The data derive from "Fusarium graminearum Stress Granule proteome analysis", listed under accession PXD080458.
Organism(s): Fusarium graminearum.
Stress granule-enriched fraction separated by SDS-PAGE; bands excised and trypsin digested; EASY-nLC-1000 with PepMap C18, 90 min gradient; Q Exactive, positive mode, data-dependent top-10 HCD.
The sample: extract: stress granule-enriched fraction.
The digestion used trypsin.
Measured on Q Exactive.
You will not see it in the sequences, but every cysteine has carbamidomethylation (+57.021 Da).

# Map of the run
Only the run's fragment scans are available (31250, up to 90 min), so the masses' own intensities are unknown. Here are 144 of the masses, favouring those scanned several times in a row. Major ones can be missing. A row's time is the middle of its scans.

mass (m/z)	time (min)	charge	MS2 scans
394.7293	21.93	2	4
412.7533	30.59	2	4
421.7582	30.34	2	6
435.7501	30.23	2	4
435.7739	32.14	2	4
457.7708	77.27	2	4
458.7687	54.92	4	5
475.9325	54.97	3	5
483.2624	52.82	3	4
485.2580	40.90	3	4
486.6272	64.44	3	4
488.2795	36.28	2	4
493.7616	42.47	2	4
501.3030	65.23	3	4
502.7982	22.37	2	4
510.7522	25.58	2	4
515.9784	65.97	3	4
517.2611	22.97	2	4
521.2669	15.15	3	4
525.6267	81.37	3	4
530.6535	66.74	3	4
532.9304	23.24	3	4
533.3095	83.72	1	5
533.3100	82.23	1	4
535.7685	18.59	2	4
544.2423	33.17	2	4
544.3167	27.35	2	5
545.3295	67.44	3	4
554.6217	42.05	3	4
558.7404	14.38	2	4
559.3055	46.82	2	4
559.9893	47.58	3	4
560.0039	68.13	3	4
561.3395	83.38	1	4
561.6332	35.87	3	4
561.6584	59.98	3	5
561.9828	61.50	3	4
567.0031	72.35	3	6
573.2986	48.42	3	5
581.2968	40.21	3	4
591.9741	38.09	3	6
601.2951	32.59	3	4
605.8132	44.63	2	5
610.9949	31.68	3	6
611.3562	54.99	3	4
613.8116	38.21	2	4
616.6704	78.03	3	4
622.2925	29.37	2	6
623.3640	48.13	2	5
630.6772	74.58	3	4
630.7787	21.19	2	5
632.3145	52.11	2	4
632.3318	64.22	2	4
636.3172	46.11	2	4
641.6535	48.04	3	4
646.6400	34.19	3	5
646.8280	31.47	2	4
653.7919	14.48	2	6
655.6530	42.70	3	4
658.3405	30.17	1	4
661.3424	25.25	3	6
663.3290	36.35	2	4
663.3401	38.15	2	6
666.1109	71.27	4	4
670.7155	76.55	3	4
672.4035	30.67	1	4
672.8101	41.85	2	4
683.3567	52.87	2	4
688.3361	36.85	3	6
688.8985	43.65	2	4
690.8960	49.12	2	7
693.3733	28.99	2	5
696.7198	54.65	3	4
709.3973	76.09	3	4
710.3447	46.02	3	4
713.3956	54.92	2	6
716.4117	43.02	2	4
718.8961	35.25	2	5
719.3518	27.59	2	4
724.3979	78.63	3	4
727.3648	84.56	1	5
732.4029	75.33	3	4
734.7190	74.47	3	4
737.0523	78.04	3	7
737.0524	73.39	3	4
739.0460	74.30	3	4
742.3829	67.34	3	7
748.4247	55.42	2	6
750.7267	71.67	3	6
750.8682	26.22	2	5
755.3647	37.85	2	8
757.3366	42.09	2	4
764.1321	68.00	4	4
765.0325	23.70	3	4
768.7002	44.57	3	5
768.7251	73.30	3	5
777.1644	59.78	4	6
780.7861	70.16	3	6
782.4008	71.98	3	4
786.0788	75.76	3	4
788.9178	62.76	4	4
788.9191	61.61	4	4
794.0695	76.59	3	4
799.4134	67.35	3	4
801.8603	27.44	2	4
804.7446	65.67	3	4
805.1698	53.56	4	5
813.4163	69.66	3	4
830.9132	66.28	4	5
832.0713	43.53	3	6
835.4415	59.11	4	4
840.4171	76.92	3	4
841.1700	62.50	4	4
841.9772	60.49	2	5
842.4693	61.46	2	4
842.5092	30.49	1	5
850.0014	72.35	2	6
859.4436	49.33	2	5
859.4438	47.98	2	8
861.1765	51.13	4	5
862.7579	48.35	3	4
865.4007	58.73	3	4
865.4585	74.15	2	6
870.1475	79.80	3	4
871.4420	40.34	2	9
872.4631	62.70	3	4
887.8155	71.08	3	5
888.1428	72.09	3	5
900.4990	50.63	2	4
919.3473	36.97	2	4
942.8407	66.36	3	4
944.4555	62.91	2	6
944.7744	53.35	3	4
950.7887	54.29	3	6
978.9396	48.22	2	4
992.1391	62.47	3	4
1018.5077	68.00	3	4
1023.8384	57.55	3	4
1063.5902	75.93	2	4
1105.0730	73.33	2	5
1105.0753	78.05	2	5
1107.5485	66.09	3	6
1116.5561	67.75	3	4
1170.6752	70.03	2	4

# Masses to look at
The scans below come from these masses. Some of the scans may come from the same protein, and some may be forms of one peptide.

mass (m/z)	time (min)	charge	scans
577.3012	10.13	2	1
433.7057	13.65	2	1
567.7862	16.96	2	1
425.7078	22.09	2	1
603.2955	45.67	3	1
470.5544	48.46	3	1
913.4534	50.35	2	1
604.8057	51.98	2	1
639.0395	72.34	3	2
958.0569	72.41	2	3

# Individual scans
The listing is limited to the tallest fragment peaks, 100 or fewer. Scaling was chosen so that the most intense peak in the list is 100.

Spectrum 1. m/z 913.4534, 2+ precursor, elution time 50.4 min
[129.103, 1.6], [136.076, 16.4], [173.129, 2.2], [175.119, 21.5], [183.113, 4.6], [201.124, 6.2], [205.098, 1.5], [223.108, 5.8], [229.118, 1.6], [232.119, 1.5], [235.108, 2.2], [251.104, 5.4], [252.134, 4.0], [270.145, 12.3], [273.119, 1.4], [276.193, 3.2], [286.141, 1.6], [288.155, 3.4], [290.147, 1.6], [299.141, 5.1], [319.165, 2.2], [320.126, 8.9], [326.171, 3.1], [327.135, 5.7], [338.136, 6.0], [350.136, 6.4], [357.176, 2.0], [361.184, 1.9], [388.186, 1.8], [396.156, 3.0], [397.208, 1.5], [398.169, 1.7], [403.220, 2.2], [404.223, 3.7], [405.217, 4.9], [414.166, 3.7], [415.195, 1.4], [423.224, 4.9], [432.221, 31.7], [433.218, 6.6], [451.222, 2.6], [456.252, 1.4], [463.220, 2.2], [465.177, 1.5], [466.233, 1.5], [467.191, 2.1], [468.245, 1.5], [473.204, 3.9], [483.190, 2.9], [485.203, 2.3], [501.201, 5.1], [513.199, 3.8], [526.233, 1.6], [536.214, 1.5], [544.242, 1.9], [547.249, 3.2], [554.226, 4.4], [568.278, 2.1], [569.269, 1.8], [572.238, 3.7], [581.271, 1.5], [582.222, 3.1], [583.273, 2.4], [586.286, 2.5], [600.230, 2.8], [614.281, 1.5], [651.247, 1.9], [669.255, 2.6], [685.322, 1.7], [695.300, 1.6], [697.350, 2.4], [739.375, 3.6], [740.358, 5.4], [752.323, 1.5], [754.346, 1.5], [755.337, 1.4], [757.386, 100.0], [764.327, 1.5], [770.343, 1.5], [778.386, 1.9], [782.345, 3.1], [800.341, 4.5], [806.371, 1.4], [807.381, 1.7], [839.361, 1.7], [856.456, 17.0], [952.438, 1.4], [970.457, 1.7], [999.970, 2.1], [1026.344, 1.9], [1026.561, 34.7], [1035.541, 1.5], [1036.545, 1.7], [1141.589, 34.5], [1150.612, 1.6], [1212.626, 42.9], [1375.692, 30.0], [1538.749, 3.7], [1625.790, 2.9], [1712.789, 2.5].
Identified fragments:
ion	m/z
y1 +R	175.12
y2 +D	290.15
y3 +A	361.18
y4 +A	432.22
y5 +D	547.25
y7 +PL	757.39
y8 +V	856.46
y10 +LG	1026.56
y11 +D	1141.59
y12 +A	1212.63
y13 +Y	1375.69
y14 +Y	1538.75
y15 +S	1625.79
b2 +IS	201.12
b3 +S	288.16
b4 +Y	451.22
b5 +Y	614.28
b6 +A	685.32
b7 +D	800.34
b9 +LG	970.46
y2-NH3	273.12
y4-NH3	415.20
y7-H2O	739.38
y7-NH3	740.36
b2-H2O	183.11
b3-H2O	270.15
b7-H2O	782.35
b9-H2O	952.44
a2	173.13
a4	423.22
a5	586.29
int. SY-CO	223.11
int. DL	229.12
int. YA	235.11
int. SY	251.10
int. DLG	286.14
int. YY-CO	299.14
int. SSY-H2O	320.13
int. PLD	326.17
int. YY	327.14
int. SSY	338.14
int. YAD	350.14
int. ADLG	357.18
int. SYY-H2O	396.16
int. PLDA	397.21
int. SYY	414.17
int. YADL	463.22
int. PLDAA	468.25
int. SYYA	485.20
int. SSYY	501.20
int. YYAD	513.20
int. PLDAAD	583.27
imm(Y)	136.08
Candidate sequences: {"ISSYYADLGVPLDAADR": "98%"}

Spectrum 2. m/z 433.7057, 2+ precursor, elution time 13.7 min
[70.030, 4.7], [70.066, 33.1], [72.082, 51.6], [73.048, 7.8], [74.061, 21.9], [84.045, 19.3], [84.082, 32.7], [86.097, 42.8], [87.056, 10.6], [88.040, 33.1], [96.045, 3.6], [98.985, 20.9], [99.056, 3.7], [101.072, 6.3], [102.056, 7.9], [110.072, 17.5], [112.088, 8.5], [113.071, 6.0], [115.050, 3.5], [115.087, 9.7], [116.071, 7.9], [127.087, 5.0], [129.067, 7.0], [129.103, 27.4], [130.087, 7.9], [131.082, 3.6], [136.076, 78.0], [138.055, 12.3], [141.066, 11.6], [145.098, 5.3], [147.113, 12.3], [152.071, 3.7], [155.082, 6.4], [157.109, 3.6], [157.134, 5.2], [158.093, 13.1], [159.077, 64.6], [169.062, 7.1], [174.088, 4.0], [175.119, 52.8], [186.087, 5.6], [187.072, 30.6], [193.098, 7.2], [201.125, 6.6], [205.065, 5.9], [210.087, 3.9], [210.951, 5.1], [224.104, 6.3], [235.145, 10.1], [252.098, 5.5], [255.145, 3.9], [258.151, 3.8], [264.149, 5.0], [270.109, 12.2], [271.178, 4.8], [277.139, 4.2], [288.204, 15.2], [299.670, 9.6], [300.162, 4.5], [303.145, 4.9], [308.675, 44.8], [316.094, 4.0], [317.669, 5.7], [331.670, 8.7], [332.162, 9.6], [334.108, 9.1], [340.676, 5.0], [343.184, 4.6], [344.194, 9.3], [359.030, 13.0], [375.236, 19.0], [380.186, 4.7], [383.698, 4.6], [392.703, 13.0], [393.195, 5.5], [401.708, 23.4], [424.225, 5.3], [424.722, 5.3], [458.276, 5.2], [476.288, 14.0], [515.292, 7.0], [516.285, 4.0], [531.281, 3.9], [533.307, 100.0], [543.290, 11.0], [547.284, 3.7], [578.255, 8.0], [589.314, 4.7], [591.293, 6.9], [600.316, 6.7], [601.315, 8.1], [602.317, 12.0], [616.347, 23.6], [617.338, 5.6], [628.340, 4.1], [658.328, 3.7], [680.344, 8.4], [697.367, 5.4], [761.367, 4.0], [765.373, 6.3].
Identified fragments:
ion	m/z
y1 +R	175.12
y2 +L	288.20
y3 +S	375.24
y4 +T	476.29
y5 +G	533.31
y6 +M[Oxidation]	680.34
y6++	340.68
b2 +DA	187.07
b3 +M[Oxidation]	334.11
y1-H2O	157.11
y1-NH3	158.09
y2-NH3	271.18
y4-H2O	458.28
y5-H2O	515.29
y5-NH3	516.29
y5-H2O++	258.15
y6-CH4SO	616.35
y6-CH4SO++	308.68
y6-H2O++	331.67
y6-NH3++	332.16
b2-H2O	169.06
b3-CH4SO	270.11
b3-H2O	316.09
a1	88.04
a2	159.08
p-CH4SO++	401.71
imm(T)	74.06
imm(L/I)	86.10
imm(R-NH3)	112.09
Candidate sequences: {"DAM[Oxidation]GTSLR": "99%"}

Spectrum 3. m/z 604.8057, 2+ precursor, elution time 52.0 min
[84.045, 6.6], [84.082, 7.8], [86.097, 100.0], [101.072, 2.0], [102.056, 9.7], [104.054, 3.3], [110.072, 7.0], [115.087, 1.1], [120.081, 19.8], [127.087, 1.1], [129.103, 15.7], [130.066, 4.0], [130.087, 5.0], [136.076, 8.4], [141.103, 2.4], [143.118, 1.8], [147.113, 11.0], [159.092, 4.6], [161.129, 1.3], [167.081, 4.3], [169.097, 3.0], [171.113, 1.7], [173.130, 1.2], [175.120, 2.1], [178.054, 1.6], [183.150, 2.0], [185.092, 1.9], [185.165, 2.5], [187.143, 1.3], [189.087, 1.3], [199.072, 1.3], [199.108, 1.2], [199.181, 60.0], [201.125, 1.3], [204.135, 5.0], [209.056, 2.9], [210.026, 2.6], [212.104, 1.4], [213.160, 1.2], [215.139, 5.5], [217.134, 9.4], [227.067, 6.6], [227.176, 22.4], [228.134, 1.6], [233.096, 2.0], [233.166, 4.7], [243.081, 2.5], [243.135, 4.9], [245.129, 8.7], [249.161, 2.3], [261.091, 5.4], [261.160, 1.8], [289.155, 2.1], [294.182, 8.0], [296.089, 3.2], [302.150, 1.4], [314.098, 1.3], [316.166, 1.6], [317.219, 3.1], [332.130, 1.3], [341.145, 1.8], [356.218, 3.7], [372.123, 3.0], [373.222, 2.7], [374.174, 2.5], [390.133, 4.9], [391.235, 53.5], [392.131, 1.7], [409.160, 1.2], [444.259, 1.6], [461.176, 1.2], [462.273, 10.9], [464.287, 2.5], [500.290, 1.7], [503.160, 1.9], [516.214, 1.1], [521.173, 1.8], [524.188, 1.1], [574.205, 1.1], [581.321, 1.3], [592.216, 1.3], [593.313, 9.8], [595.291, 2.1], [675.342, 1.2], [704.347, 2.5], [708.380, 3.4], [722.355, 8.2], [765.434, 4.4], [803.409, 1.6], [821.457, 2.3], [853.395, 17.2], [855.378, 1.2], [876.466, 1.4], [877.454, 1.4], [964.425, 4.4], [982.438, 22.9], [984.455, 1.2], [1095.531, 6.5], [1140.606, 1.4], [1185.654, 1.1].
Identified fragments:
ion	m/z
y1 +K	147.11
y2 +F	294.18
y3 +P	391.24
y4 +A	462.27
y5 +M	593.31
y6 +E	722.36
y7 +M	853.40
y8 +E	982.44
y9 +L	1095.53
b2 +LL	227.18
b3 +E	356.22
y1-H2O	129.10
y1-NH3	130.09
y3-H2O	373.22
y4-H2O	444.26
y6-H2O	704.35
y8-H2O	964.43
a2	199.18
int. AP-CO	141.10
int. AP	169.10
int. LE-CO	215.14
int. PF-CO	217.13
int. EM-CO	233.10
int. EM-H2O	243.08
int. LE	243.14
int. PF	245.13
int. EM	261.09
int. APF	316.17
int. EMA	332.13
int. EME-H2O	372.12
int. LEM	374.17
int. EME	390.13
int. MEM	392.13
int. EMEM	521.17
imm(E-H2O)	84.05
imm(K-NH3)	84.08
imm(L/I)	86.10
imm(E)	102.06
imm(M)	104.05
imm(F)	120.08
Candidate sequences: {"LLEMEMAPFK": "99%"}

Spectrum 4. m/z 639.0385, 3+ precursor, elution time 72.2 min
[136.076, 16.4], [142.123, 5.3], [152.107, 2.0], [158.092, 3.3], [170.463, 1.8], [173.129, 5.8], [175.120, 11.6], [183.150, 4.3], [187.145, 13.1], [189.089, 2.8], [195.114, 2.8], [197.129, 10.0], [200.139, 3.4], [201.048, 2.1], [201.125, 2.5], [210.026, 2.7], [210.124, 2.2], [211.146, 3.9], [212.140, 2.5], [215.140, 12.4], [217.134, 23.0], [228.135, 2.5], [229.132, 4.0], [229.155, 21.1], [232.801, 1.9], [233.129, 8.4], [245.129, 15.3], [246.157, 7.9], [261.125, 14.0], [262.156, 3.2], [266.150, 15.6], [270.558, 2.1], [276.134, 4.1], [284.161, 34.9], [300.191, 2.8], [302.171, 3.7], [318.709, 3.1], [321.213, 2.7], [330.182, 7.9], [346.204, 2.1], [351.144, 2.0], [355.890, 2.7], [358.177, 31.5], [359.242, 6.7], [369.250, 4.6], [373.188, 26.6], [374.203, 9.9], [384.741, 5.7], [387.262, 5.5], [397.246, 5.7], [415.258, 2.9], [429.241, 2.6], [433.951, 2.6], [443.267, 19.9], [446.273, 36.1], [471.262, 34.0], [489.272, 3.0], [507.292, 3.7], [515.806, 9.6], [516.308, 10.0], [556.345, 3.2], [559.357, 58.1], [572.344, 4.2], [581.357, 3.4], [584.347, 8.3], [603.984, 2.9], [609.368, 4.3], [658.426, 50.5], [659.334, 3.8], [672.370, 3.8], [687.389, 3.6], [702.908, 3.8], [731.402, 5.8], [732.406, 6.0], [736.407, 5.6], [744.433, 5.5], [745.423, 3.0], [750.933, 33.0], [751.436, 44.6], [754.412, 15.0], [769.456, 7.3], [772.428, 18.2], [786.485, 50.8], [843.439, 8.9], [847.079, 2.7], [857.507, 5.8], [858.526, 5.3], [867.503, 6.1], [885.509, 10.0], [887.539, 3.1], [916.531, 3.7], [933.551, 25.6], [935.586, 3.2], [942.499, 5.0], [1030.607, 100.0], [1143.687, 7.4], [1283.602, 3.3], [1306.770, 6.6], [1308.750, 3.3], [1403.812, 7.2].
Identified fragments:
ion	m/z
y1 +R	175.12
y2 +A	246.16
y3 +L	359.24
y4 +S	446.27
y5 +I	559.36
y6 +V	658.43
y7 +Q	786.49
y8 +F	933.55
y9 +P	1030.61
y9++	515.81
y10 +L	1143.69
y10++	572.34
y12 +PY	1403.81
y13++ +P	750.93
b2 +IT	215.14
b3 +S	302.17
b4 +L	415.26
b6 +PP	609.37
b7 +Y	772.43
b8 +L	885.51
y1-NH3	158.09
y2-NH3	229.13
y7-NH3	769.46
y7-H2O++	384.74
y8-NH3	916.53
y9-NH3++	507.29
b2-H2O	197.13
b3-H2O	284.16
b4-H2O	397.25
b7-H2O	754.41
b8-H2O	867.50
a2	187.15
a4	387.26
a7	744.43
int. SL-CO	173.13
int. LP-CO	183.15
int. TS	189.09
int. PP	195.11
int. QV-CO	200.14
int. SL	201.13
int. LP	211.15
int. PF-CO	217.13
int. QV	228.14
int. PY-CO	233.13
int. PF	245.13
int. PY	261.13
int. FQ	276.13
int. VIS	300.19
int. PPY	358.18
int. PFQ	373.19
int. LPPY	471.26
int. PFQVIS	672.37
imm(Y)	136.08
y9++ iso1	516.31
y13++ iso1	751.44
Candidate sequences: {"ITSLPPYLPFQVISLAR": "99%"}

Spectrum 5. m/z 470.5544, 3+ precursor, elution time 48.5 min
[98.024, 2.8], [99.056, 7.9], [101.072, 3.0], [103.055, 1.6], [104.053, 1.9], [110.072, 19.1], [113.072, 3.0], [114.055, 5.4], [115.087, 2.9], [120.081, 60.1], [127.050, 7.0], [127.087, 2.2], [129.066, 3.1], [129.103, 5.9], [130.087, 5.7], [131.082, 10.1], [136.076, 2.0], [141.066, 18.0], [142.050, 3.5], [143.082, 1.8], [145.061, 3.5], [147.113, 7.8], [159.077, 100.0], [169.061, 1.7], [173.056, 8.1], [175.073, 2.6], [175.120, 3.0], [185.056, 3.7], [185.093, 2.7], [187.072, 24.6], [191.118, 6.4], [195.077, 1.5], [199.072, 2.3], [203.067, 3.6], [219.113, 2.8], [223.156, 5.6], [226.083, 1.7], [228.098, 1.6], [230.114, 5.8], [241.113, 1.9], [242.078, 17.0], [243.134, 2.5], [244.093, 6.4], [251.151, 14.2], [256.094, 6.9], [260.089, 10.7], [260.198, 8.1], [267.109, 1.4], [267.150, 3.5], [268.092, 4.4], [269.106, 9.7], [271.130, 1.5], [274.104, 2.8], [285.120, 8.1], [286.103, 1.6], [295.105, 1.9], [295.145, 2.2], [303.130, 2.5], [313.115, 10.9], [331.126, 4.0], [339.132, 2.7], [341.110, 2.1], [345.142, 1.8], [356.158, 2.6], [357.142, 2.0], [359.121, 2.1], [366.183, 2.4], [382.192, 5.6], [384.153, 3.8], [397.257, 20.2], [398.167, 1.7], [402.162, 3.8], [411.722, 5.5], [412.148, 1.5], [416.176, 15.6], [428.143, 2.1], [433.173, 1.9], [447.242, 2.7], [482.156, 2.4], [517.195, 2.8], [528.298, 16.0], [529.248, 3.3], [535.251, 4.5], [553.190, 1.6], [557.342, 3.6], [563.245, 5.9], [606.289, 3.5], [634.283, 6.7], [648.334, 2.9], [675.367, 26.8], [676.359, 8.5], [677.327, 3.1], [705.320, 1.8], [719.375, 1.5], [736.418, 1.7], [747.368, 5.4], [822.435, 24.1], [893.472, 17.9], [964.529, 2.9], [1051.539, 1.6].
Identified fragments:
ion	m/z
y1 +K	147.11
y2 +L	260.20
y3 +H	397.26
y4 +M	528.30
y5 +F	675.37
y6 +F	822.44
y6++	411.72
y7 +A	893.47
y7++	447.24
y9 +SA	1051.54
b2 +DA	187.07
b3 +G	244.09
b4 +D	359.12
b6 +SA	517.20
y1-H2O	129.10
y1-NH3	130.09
b2-H2O	169.06
b3-H2O	226.08
b4-H2O	341.11
b5-H2O	428.14
a2	159.08
a4	331.13
int. AG-CO	101.07
int. AA-CO	115.09
int. AG	129.07
int. AA	143.08
int. GD-CO	145.06
int. GD	173.06
int. DS-CO	175.07
int. DS-H2O	185.06
int. AF-CO	191.12
int. DS	203.07
int. AF	219.11
int. HL-CO	223.16
int. SAA	230.11
int. MH-CO	241.11
int. GDS-H2O	242.08
int. HL	251.15
int. DSA-H2O	256.09
int. GDS	260.09
int. FF-CO	267.15
int. MH	269.11
int. DSA	274.10
int. FF	295.15
int. DSAA	345.14
int. AFF	366.18
int. MHL	382.19
int. FMH	416.18
int. FFMH	563.25
imm(M)	104.05
imm(H)	110.07
imm(F)	120.08
Candidate sequences: {"DAGDSAAFFMHLK": "99%"}

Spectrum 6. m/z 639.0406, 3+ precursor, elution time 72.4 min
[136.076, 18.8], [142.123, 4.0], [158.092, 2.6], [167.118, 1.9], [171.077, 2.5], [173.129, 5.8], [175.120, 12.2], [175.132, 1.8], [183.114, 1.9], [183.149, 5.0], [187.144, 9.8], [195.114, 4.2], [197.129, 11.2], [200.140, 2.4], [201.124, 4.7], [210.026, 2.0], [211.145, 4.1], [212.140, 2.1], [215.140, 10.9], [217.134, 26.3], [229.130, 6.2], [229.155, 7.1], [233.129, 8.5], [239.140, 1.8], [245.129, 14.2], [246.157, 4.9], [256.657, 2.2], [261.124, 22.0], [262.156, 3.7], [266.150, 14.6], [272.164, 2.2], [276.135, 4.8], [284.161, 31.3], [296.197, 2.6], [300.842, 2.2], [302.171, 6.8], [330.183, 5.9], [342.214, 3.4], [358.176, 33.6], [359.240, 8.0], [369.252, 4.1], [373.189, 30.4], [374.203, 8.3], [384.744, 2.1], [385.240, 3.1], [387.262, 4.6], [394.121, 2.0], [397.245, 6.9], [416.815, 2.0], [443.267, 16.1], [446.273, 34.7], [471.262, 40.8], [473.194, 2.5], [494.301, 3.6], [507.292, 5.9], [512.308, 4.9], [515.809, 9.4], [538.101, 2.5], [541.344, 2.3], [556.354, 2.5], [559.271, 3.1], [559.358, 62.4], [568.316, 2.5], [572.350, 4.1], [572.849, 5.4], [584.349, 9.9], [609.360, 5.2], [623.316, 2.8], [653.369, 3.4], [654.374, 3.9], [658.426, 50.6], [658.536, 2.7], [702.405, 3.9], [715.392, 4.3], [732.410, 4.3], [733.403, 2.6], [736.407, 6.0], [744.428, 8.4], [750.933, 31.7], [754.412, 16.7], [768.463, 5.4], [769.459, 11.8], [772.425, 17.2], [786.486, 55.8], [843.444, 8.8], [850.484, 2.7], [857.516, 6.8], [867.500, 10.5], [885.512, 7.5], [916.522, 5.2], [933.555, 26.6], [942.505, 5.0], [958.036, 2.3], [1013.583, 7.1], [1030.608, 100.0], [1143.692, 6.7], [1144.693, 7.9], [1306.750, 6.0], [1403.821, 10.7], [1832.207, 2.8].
The same precursor as scan 4 and at about the same time. Recurring here: scan 4's y7, y8, y9, y9++, y10, y10++, y12 and y13++.
Identified fragments:
ion	m/z
y1 +R	175.12
y2 +A	246.16
y3 +L	359.24
y4 +S	446.27
y5 +I	559.36
y6 +V	658.43
y7 +Q	786.49
y8 +F	933.56
y9 +P	1030.61
y9++	515.81
y10 +L	1143.69
y10++	572.35
y11 +Y	1306.75
y12 +P	1403.82
y12++	702.41
y13++ +P	750.93
b2 +IT	215.14
b3 +S	302.17
b5 +LP	512.31
b6 +P	609.36
b7 +Y	772.43
b8 +L	885.51
y1-NH3	158.09
y2-NH3	229.13
y3-NH3	342.21
y5-H2O	541.34
y7-NH3	769.46
y7-H2O++	384.74
y8-NH3	916.52
y9-NH3	1013.58
y9-NH3++	507.29
b2-H2O	197.13
b3-H2O	284.16
b4-H2O	397.25
b5-H2O	494.30
b7-H2O	754.41
b8-H2O	867.50
a2	187.14
a7	744.43
a8	857.52
int. PP-CO	167.12
int. SL-CO	173.13
int. SL-H2O	183.11
int. LP-CO	183.15
int. PP	195.11
int. SL	201.12
int. LP	211.15
int. PF-CO	217.13
int. PY-CO	233.13
int. PF	245.13
int. PY	261.12
int. SLA	272.16
int. FQ	276.14
int. PPY	358.18
int. PFQ	373.19
int. LPPY	471.26
int. PPYLP	568.32
imm(Y)	136.08
y10++ iso1	572.85
y10 iso1	1144.69
Candidate sequences: {"ITSLPPYLPFQVISLAR": "99%"}

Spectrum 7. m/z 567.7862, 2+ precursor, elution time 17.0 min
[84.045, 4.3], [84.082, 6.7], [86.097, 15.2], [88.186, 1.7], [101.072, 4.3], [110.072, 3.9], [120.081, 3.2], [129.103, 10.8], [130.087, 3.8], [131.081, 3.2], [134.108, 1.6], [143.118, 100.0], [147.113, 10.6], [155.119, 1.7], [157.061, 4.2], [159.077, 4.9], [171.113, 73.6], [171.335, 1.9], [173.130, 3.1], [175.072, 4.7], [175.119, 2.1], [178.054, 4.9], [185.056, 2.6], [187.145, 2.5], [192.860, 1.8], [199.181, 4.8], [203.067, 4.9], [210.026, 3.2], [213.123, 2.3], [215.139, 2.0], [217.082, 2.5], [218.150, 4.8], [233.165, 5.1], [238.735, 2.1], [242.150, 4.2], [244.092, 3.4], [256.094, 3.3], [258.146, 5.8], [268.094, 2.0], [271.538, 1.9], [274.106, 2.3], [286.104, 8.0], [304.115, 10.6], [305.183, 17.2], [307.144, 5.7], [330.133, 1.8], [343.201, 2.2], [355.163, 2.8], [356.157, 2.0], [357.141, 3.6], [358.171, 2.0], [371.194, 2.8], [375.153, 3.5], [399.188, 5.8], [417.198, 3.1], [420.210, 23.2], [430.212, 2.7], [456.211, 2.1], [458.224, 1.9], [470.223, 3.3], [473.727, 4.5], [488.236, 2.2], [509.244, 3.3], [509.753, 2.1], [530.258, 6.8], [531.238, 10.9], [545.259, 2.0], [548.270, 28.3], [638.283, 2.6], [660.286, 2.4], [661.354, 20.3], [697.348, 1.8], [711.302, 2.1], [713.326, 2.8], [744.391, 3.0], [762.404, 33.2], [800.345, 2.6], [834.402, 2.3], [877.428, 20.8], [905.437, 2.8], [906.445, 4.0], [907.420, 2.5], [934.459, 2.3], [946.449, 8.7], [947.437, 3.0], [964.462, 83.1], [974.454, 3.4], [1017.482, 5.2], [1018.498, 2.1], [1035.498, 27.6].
Identified fragments:
ion	m/z
y1 +K	147.11
y2 +A	218.15
y3 +S	305.18
y4 +D	420.21
y5 +Q	548.27
y6 +L	661.35
y7 +T	762.40
y8 +D	877.43
y9 +S	964.46
y10 +A	1035.50
b2 +VA	171.11
b3 +S	258.15
y1-H2O	129.10
y1-NH3	130.09
y5-H2O	530.26
y5-NH3	531.24
y7-H2O	744.39
y8-H2O++	430.21
y9-H2O	946.45
y9-NH3	947.44
y9-H2O++	473.73
y10-H2O	1017.48
y10-H2O++	509.24
b4-H2O	355.16
b5-H2O	456.21
b7-H2O	697.35
a2	143.12
int. AS-CO	131.08
int. AS	159.08
int. SD-CO	175.07
int. SD-H2O	185.06
int. TL-CO	187.15
int. SD	203.07
int. TL	215.14
int. DT	217.08
int. LQ	242.15
int. QD	244.09
int. ASD-H2O	256.09
int. ASD	274.11
int. SDT-H2O	286.10
int. SDT	304.12
int. TLQ	343.20
int. ASDT	375.15
int. SDTL	417.20
int. DTLQ	458.22
imm(Q-NH3)	84.05
imm(K-NH3)	84.08
imm(L/I)	86.10
imm(Q)	101.07
Candidate sequences: {"VASDTLQDSAK": "99%"}

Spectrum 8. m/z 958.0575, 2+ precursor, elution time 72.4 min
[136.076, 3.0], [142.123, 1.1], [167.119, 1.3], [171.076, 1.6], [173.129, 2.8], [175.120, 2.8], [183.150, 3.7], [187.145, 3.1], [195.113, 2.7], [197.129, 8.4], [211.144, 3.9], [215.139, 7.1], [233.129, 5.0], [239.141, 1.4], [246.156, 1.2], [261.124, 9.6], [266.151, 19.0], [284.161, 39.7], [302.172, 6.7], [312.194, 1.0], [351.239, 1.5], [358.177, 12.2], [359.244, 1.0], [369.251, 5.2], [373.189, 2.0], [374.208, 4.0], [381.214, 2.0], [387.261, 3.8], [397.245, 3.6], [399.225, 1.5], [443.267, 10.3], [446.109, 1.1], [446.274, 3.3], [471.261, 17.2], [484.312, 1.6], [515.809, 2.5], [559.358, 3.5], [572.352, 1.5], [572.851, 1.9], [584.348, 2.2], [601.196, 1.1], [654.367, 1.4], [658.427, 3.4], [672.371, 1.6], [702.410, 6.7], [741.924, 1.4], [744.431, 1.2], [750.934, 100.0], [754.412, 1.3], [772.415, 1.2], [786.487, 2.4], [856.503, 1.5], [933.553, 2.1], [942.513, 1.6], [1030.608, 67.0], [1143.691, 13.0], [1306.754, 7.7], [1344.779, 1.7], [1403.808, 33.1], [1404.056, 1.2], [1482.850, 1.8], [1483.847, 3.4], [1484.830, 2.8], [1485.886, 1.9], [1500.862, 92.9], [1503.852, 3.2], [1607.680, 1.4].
The same neutral mass as scan 6, at another charge and at about the same time. Shared peaks include that scan's y9, y9++, y10, y10++, y11, y12, y12++ and y13++.
Identified fragments:
ion	m/z
y1 +R	175.12
y2 +A	246.16
y3 +L	359.24
y4 +S	446.27
y5 +I	559.36
y6 +V	658.43
y7 +Q	786.49
y8 +F	933.55
y9 +P	1030.61
y9++	515.81
y10 +L	1143.69
y10++	572.35
y11 +Y	1306.75
y12 +P	1403.81
y12++	702.41
y13 +P	1500.86
y13++	750.93
b2 +IT	215.14
b3 +S	302.17
y13-H2O	1482.85
y13-NH3	1483.85
y13-H2O++	741.92
b2-H2O	197.13
b3-H2O	284.16
b4-H2O	397.25
b7-H2O	754.41
a2	187.15
int. PP-CO	167.12
int. LP-CO	183.15
int. PP	195.11
int. LP	211.14
int. PY-CO	233.13
int. PY	261.12
int. PPY	358.18
int. PFQ	373.19
int. PYL	374.21
int. TSLP	399.23
int. LPPY	471.26
int. PFQVIS	672.37
imm(Y)	136.08
y10++ iso1	572.85
Candidate sequences: {"ITSLPPYLPFQVISLAR": "99%"}

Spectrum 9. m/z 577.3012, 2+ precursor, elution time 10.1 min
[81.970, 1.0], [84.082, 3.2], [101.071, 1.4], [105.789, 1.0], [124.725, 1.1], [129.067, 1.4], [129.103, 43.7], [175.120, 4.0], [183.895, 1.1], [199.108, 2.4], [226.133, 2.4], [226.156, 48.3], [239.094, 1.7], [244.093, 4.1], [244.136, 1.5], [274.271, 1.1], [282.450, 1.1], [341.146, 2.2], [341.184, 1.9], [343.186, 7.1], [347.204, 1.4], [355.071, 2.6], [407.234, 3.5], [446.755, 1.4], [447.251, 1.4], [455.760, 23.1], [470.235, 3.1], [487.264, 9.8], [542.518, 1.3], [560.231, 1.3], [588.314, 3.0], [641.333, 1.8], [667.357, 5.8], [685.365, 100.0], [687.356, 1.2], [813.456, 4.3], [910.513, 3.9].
Identified fragments:
ion	m/z
y1 +R	175.12
y5	487.26
y6 +T	588.31
y7 +P	685.37
y7++	343.19
y8 +K	813.46
y8++	407.23
y9 +P	910.51
y9++	455.76
b2 +AG	129.07
b3 +D	244.09
b4 +P	341.15
y5-NH3	470.24
y7-H2O	667.36
y9-H2O++	446.76
y9-NH3++	447.25
a2	101.07
int. PT	199.11
int. PK	226.16
int. DPK	341.18
imm(K-NH3)	84.08
Candidate sequences: {"AGDPKPTPGSAR": "99%"}

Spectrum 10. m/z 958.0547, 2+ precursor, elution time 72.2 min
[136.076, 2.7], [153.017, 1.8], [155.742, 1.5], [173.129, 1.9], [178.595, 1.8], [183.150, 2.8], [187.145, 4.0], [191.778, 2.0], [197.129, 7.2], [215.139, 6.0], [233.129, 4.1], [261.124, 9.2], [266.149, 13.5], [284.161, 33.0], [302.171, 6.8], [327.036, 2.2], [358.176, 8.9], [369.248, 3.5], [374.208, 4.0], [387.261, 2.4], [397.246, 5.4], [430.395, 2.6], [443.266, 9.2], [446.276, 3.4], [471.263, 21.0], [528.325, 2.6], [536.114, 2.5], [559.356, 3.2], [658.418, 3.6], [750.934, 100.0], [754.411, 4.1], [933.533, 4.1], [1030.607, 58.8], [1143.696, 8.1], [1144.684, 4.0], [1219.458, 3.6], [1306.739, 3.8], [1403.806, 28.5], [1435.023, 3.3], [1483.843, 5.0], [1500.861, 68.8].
Same neutral mass as scan 4, in a different charge state and at about the same time. The peaks in common include scan 4's b3, y4, y5, y6, y9, y10, y12 and y13++.
Identified fragments:
ion	m/z
y4	446.28
y5 +I	559.36
y6 +V	658.42
y9 +PFQ	1030.61
y10 +L	1143.70
y11 +Y	1306.74
y12 +P	1403.81
y13 +P	1500.86
y13++	750.93
b2 +IT	215.14
b3 +S	302.17
y13-NH3	1483.84
b2-H2O	197.13
b3-H2O	284.16
b4-H2O	397.25
b7-H2O	754.41
a2	187.15
int. PY-CO	233.13
int. PY	261.12
int. PPY	358.18
int. PYL	374.21
int. LPPY	471.26
imm(Y)	136.08
Candidate sequences: {"ITSLPPYLPFQVISLAR": "99%"}

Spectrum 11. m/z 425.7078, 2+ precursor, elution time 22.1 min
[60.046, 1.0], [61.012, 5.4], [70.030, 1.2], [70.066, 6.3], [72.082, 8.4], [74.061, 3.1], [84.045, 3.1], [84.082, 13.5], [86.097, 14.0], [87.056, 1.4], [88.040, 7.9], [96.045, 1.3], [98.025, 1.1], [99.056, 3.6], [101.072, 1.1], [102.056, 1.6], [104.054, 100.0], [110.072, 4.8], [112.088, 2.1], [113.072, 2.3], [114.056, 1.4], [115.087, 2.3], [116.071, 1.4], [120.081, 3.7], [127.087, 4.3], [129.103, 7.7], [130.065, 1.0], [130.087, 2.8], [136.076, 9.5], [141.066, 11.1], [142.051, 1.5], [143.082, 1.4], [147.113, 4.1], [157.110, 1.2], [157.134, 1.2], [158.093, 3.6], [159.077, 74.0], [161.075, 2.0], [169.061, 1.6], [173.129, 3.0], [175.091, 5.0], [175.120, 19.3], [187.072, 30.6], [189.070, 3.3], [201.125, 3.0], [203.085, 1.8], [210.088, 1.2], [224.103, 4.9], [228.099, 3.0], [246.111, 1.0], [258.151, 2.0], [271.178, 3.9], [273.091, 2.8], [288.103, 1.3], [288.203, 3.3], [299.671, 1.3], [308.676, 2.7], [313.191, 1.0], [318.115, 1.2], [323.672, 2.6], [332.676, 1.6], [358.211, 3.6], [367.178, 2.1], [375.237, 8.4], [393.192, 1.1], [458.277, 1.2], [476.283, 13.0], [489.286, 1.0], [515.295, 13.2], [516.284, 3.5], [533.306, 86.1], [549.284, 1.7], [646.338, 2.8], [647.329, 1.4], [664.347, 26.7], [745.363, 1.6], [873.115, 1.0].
Against scan 2, this peptide measures about 16.00 Da lighter. Shared peaks include that scan's b2, y1, y2, y3, y4 and y5. Shifted by that mass, divided by the ion's charge: scan 2's b3 to 318.12, y6 to 664.35, y6++ to 332.68.
Identified fragments:
ion	m/z
y1 +R	175.12
y2 +L	288.20
y3 +S	375.24
y4 +T	476.28
y5 +G	533.31
y6 +M	664.35
y6++	332.68
b2 +DA	187.07
b3 +M	318.12
y1-H2O	157.11
y1-NH3	158.09
y2-NH3	271.18
y3-NH3	358.21
y4-H2O	458.28
y5-H2O	515.30
y5-NH3	516.28
y5-H2O++	258.15
y6-H2O	646.34
y6-H2O++	323.67
b2-H2O	169.06
a1	88.04
a2	159.08
int. MG-CO	161.08
int. SL-CO	173.13
int. AM-CO	175.09
int. MG	189.07
int. SL	201.13
int. AM	203.09
int. GTS-H2O	228.10
int. GTS	246.11
imm(S)	60.05
imm(T)	74.06
imm(L/I)	86.10
imm(M)	104.05
imm(R-NH3)	112.09
Candidate sequences: {"DAMGTSLR": "99%"}

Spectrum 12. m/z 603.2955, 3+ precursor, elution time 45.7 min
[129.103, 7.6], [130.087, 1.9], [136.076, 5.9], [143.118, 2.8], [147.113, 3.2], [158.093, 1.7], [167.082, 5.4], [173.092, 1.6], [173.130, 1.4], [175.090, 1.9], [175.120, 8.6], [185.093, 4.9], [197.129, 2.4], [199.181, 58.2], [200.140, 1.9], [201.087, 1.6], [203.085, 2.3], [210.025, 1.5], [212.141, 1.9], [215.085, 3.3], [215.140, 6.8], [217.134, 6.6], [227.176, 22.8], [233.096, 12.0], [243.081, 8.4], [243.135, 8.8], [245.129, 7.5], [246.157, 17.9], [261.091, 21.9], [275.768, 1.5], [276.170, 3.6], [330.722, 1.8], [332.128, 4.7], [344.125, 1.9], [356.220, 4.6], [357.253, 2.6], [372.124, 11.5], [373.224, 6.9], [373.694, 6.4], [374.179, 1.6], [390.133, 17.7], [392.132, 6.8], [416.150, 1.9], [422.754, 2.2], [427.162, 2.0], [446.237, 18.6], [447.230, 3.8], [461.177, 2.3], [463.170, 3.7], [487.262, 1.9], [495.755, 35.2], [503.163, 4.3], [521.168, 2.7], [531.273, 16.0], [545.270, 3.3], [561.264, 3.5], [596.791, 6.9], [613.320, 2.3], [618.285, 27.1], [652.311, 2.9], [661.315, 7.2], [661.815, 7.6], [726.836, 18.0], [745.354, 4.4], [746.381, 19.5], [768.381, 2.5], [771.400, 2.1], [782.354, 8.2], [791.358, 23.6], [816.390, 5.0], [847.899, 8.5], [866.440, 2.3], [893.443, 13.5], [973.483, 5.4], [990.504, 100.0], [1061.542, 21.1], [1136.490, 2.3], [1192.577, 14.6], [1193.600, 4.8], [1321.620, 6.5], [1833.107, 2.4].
Relative to scan 3, this peptide measures about 599.27 Da heavier. Shared peaks include scan 3's b2 and b3. Moved by the same mass: that scan's y1 to 746.38 (y7 here), y2 to 893.44 (y8 here), y3 to 990.50 (y9 here), y4 to 1061.54 (y10 here), y5 to 1192.58 (y11 here).
Identified fragments:
ion	m/z
y1 +R	175.12
y2 +A	246.16
y4 +AE	446.24
y5 +D	561.26
y6 +G	618.29
y7 +K	746.38
y7++	373.69
y8 +F	893.44
y8++	447.23
y9 +P	990.50
y9++	495.76
y10 +A	1061.54
y10++	531.27
y11 +M	1192.58
y11++	596.79
y12 +E	1321.62
y12++	661.32
y13++ +M	726.84
y14++ +E	791.36
y15++ +L	847.90
b2 +LL	227.18
b3 +E	356.22
b4 +M	487.26
y1-NH3	158.09
y9-NH3	973.48
y12-H2O++	652.31
y14-H2O++	782.35
a2	199.18
int. AE-CO	173.09
int. MA-CO	175.09
int. AE	201.09
int. MA	203.09
int. LE-CO	215.14
int. PF-CO	217.13
int. EM-CO	233.10
int. EM-H2O	243.08
int. LE	243.14
int. PF	245.13
int. EM	261.09
int. FK	276.17
int. EMA	332.13
int. EME-H2O	372.12
int. PFK	373.22
int. EME	390.13
int. MEM	392.13
int. MEMA	463.17
int. PFKGD	545.27
y12++ iso1	661.82
Candidate sequences: {"LLEMEMAPFKGDAEAR": "99%"}

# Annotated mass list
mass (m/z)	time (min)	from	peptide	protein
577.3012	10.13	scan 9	AGDPKPTPGSAR	J domain-containing protein (A0A2H3G0V8)
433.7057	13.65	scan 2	DAM[Oxidation]GTSLR	J domain-containing protein (A0A2H3G0V8)
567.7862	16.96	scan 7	VASDTLQDSAK	J domain-containing protein (A0A2H3G0V8)
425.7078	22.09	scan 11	DAMGTSLR	J domain-containing protein (A0A2H3G0V8)
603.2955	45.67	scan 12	LLEMEMAPFKGDAEAR	J domain-containing protein (A0A2H3G0V8)
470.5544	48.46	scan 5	DAGDSAAFFMHLK	J domain-containing protein (A0A2H3G0V8)
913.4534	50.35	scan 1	ISSYYADLGVPLDAADR	J domain-containing protein (A0A2H3G0V8)
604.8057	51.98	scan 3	LLEMEMAPFK	J domain-containing protein (A0A2H3G0V8)
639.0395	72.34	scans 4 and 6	ITSLPPYLPFQVISLAR	J domain-containing protein (A0A2H3G0V8)
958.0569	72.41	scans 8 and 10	ITSLPPYLPFQVISLAR	J domain-containing protein (A0A2H3G0V8)

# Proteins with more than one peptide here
- Scans 1, 2, 3, 4, 5, 6, 7, 8, 9, 10, 11 and 12: 8 peptides of J domain-containing protein (FUG_LOCUS35116, A0A2H3G0V8, Gibberella zeae). These scans cover residues 32-43, 74-90, 111-134, 227-243, 299-314 and 338-345 of its 359 residues.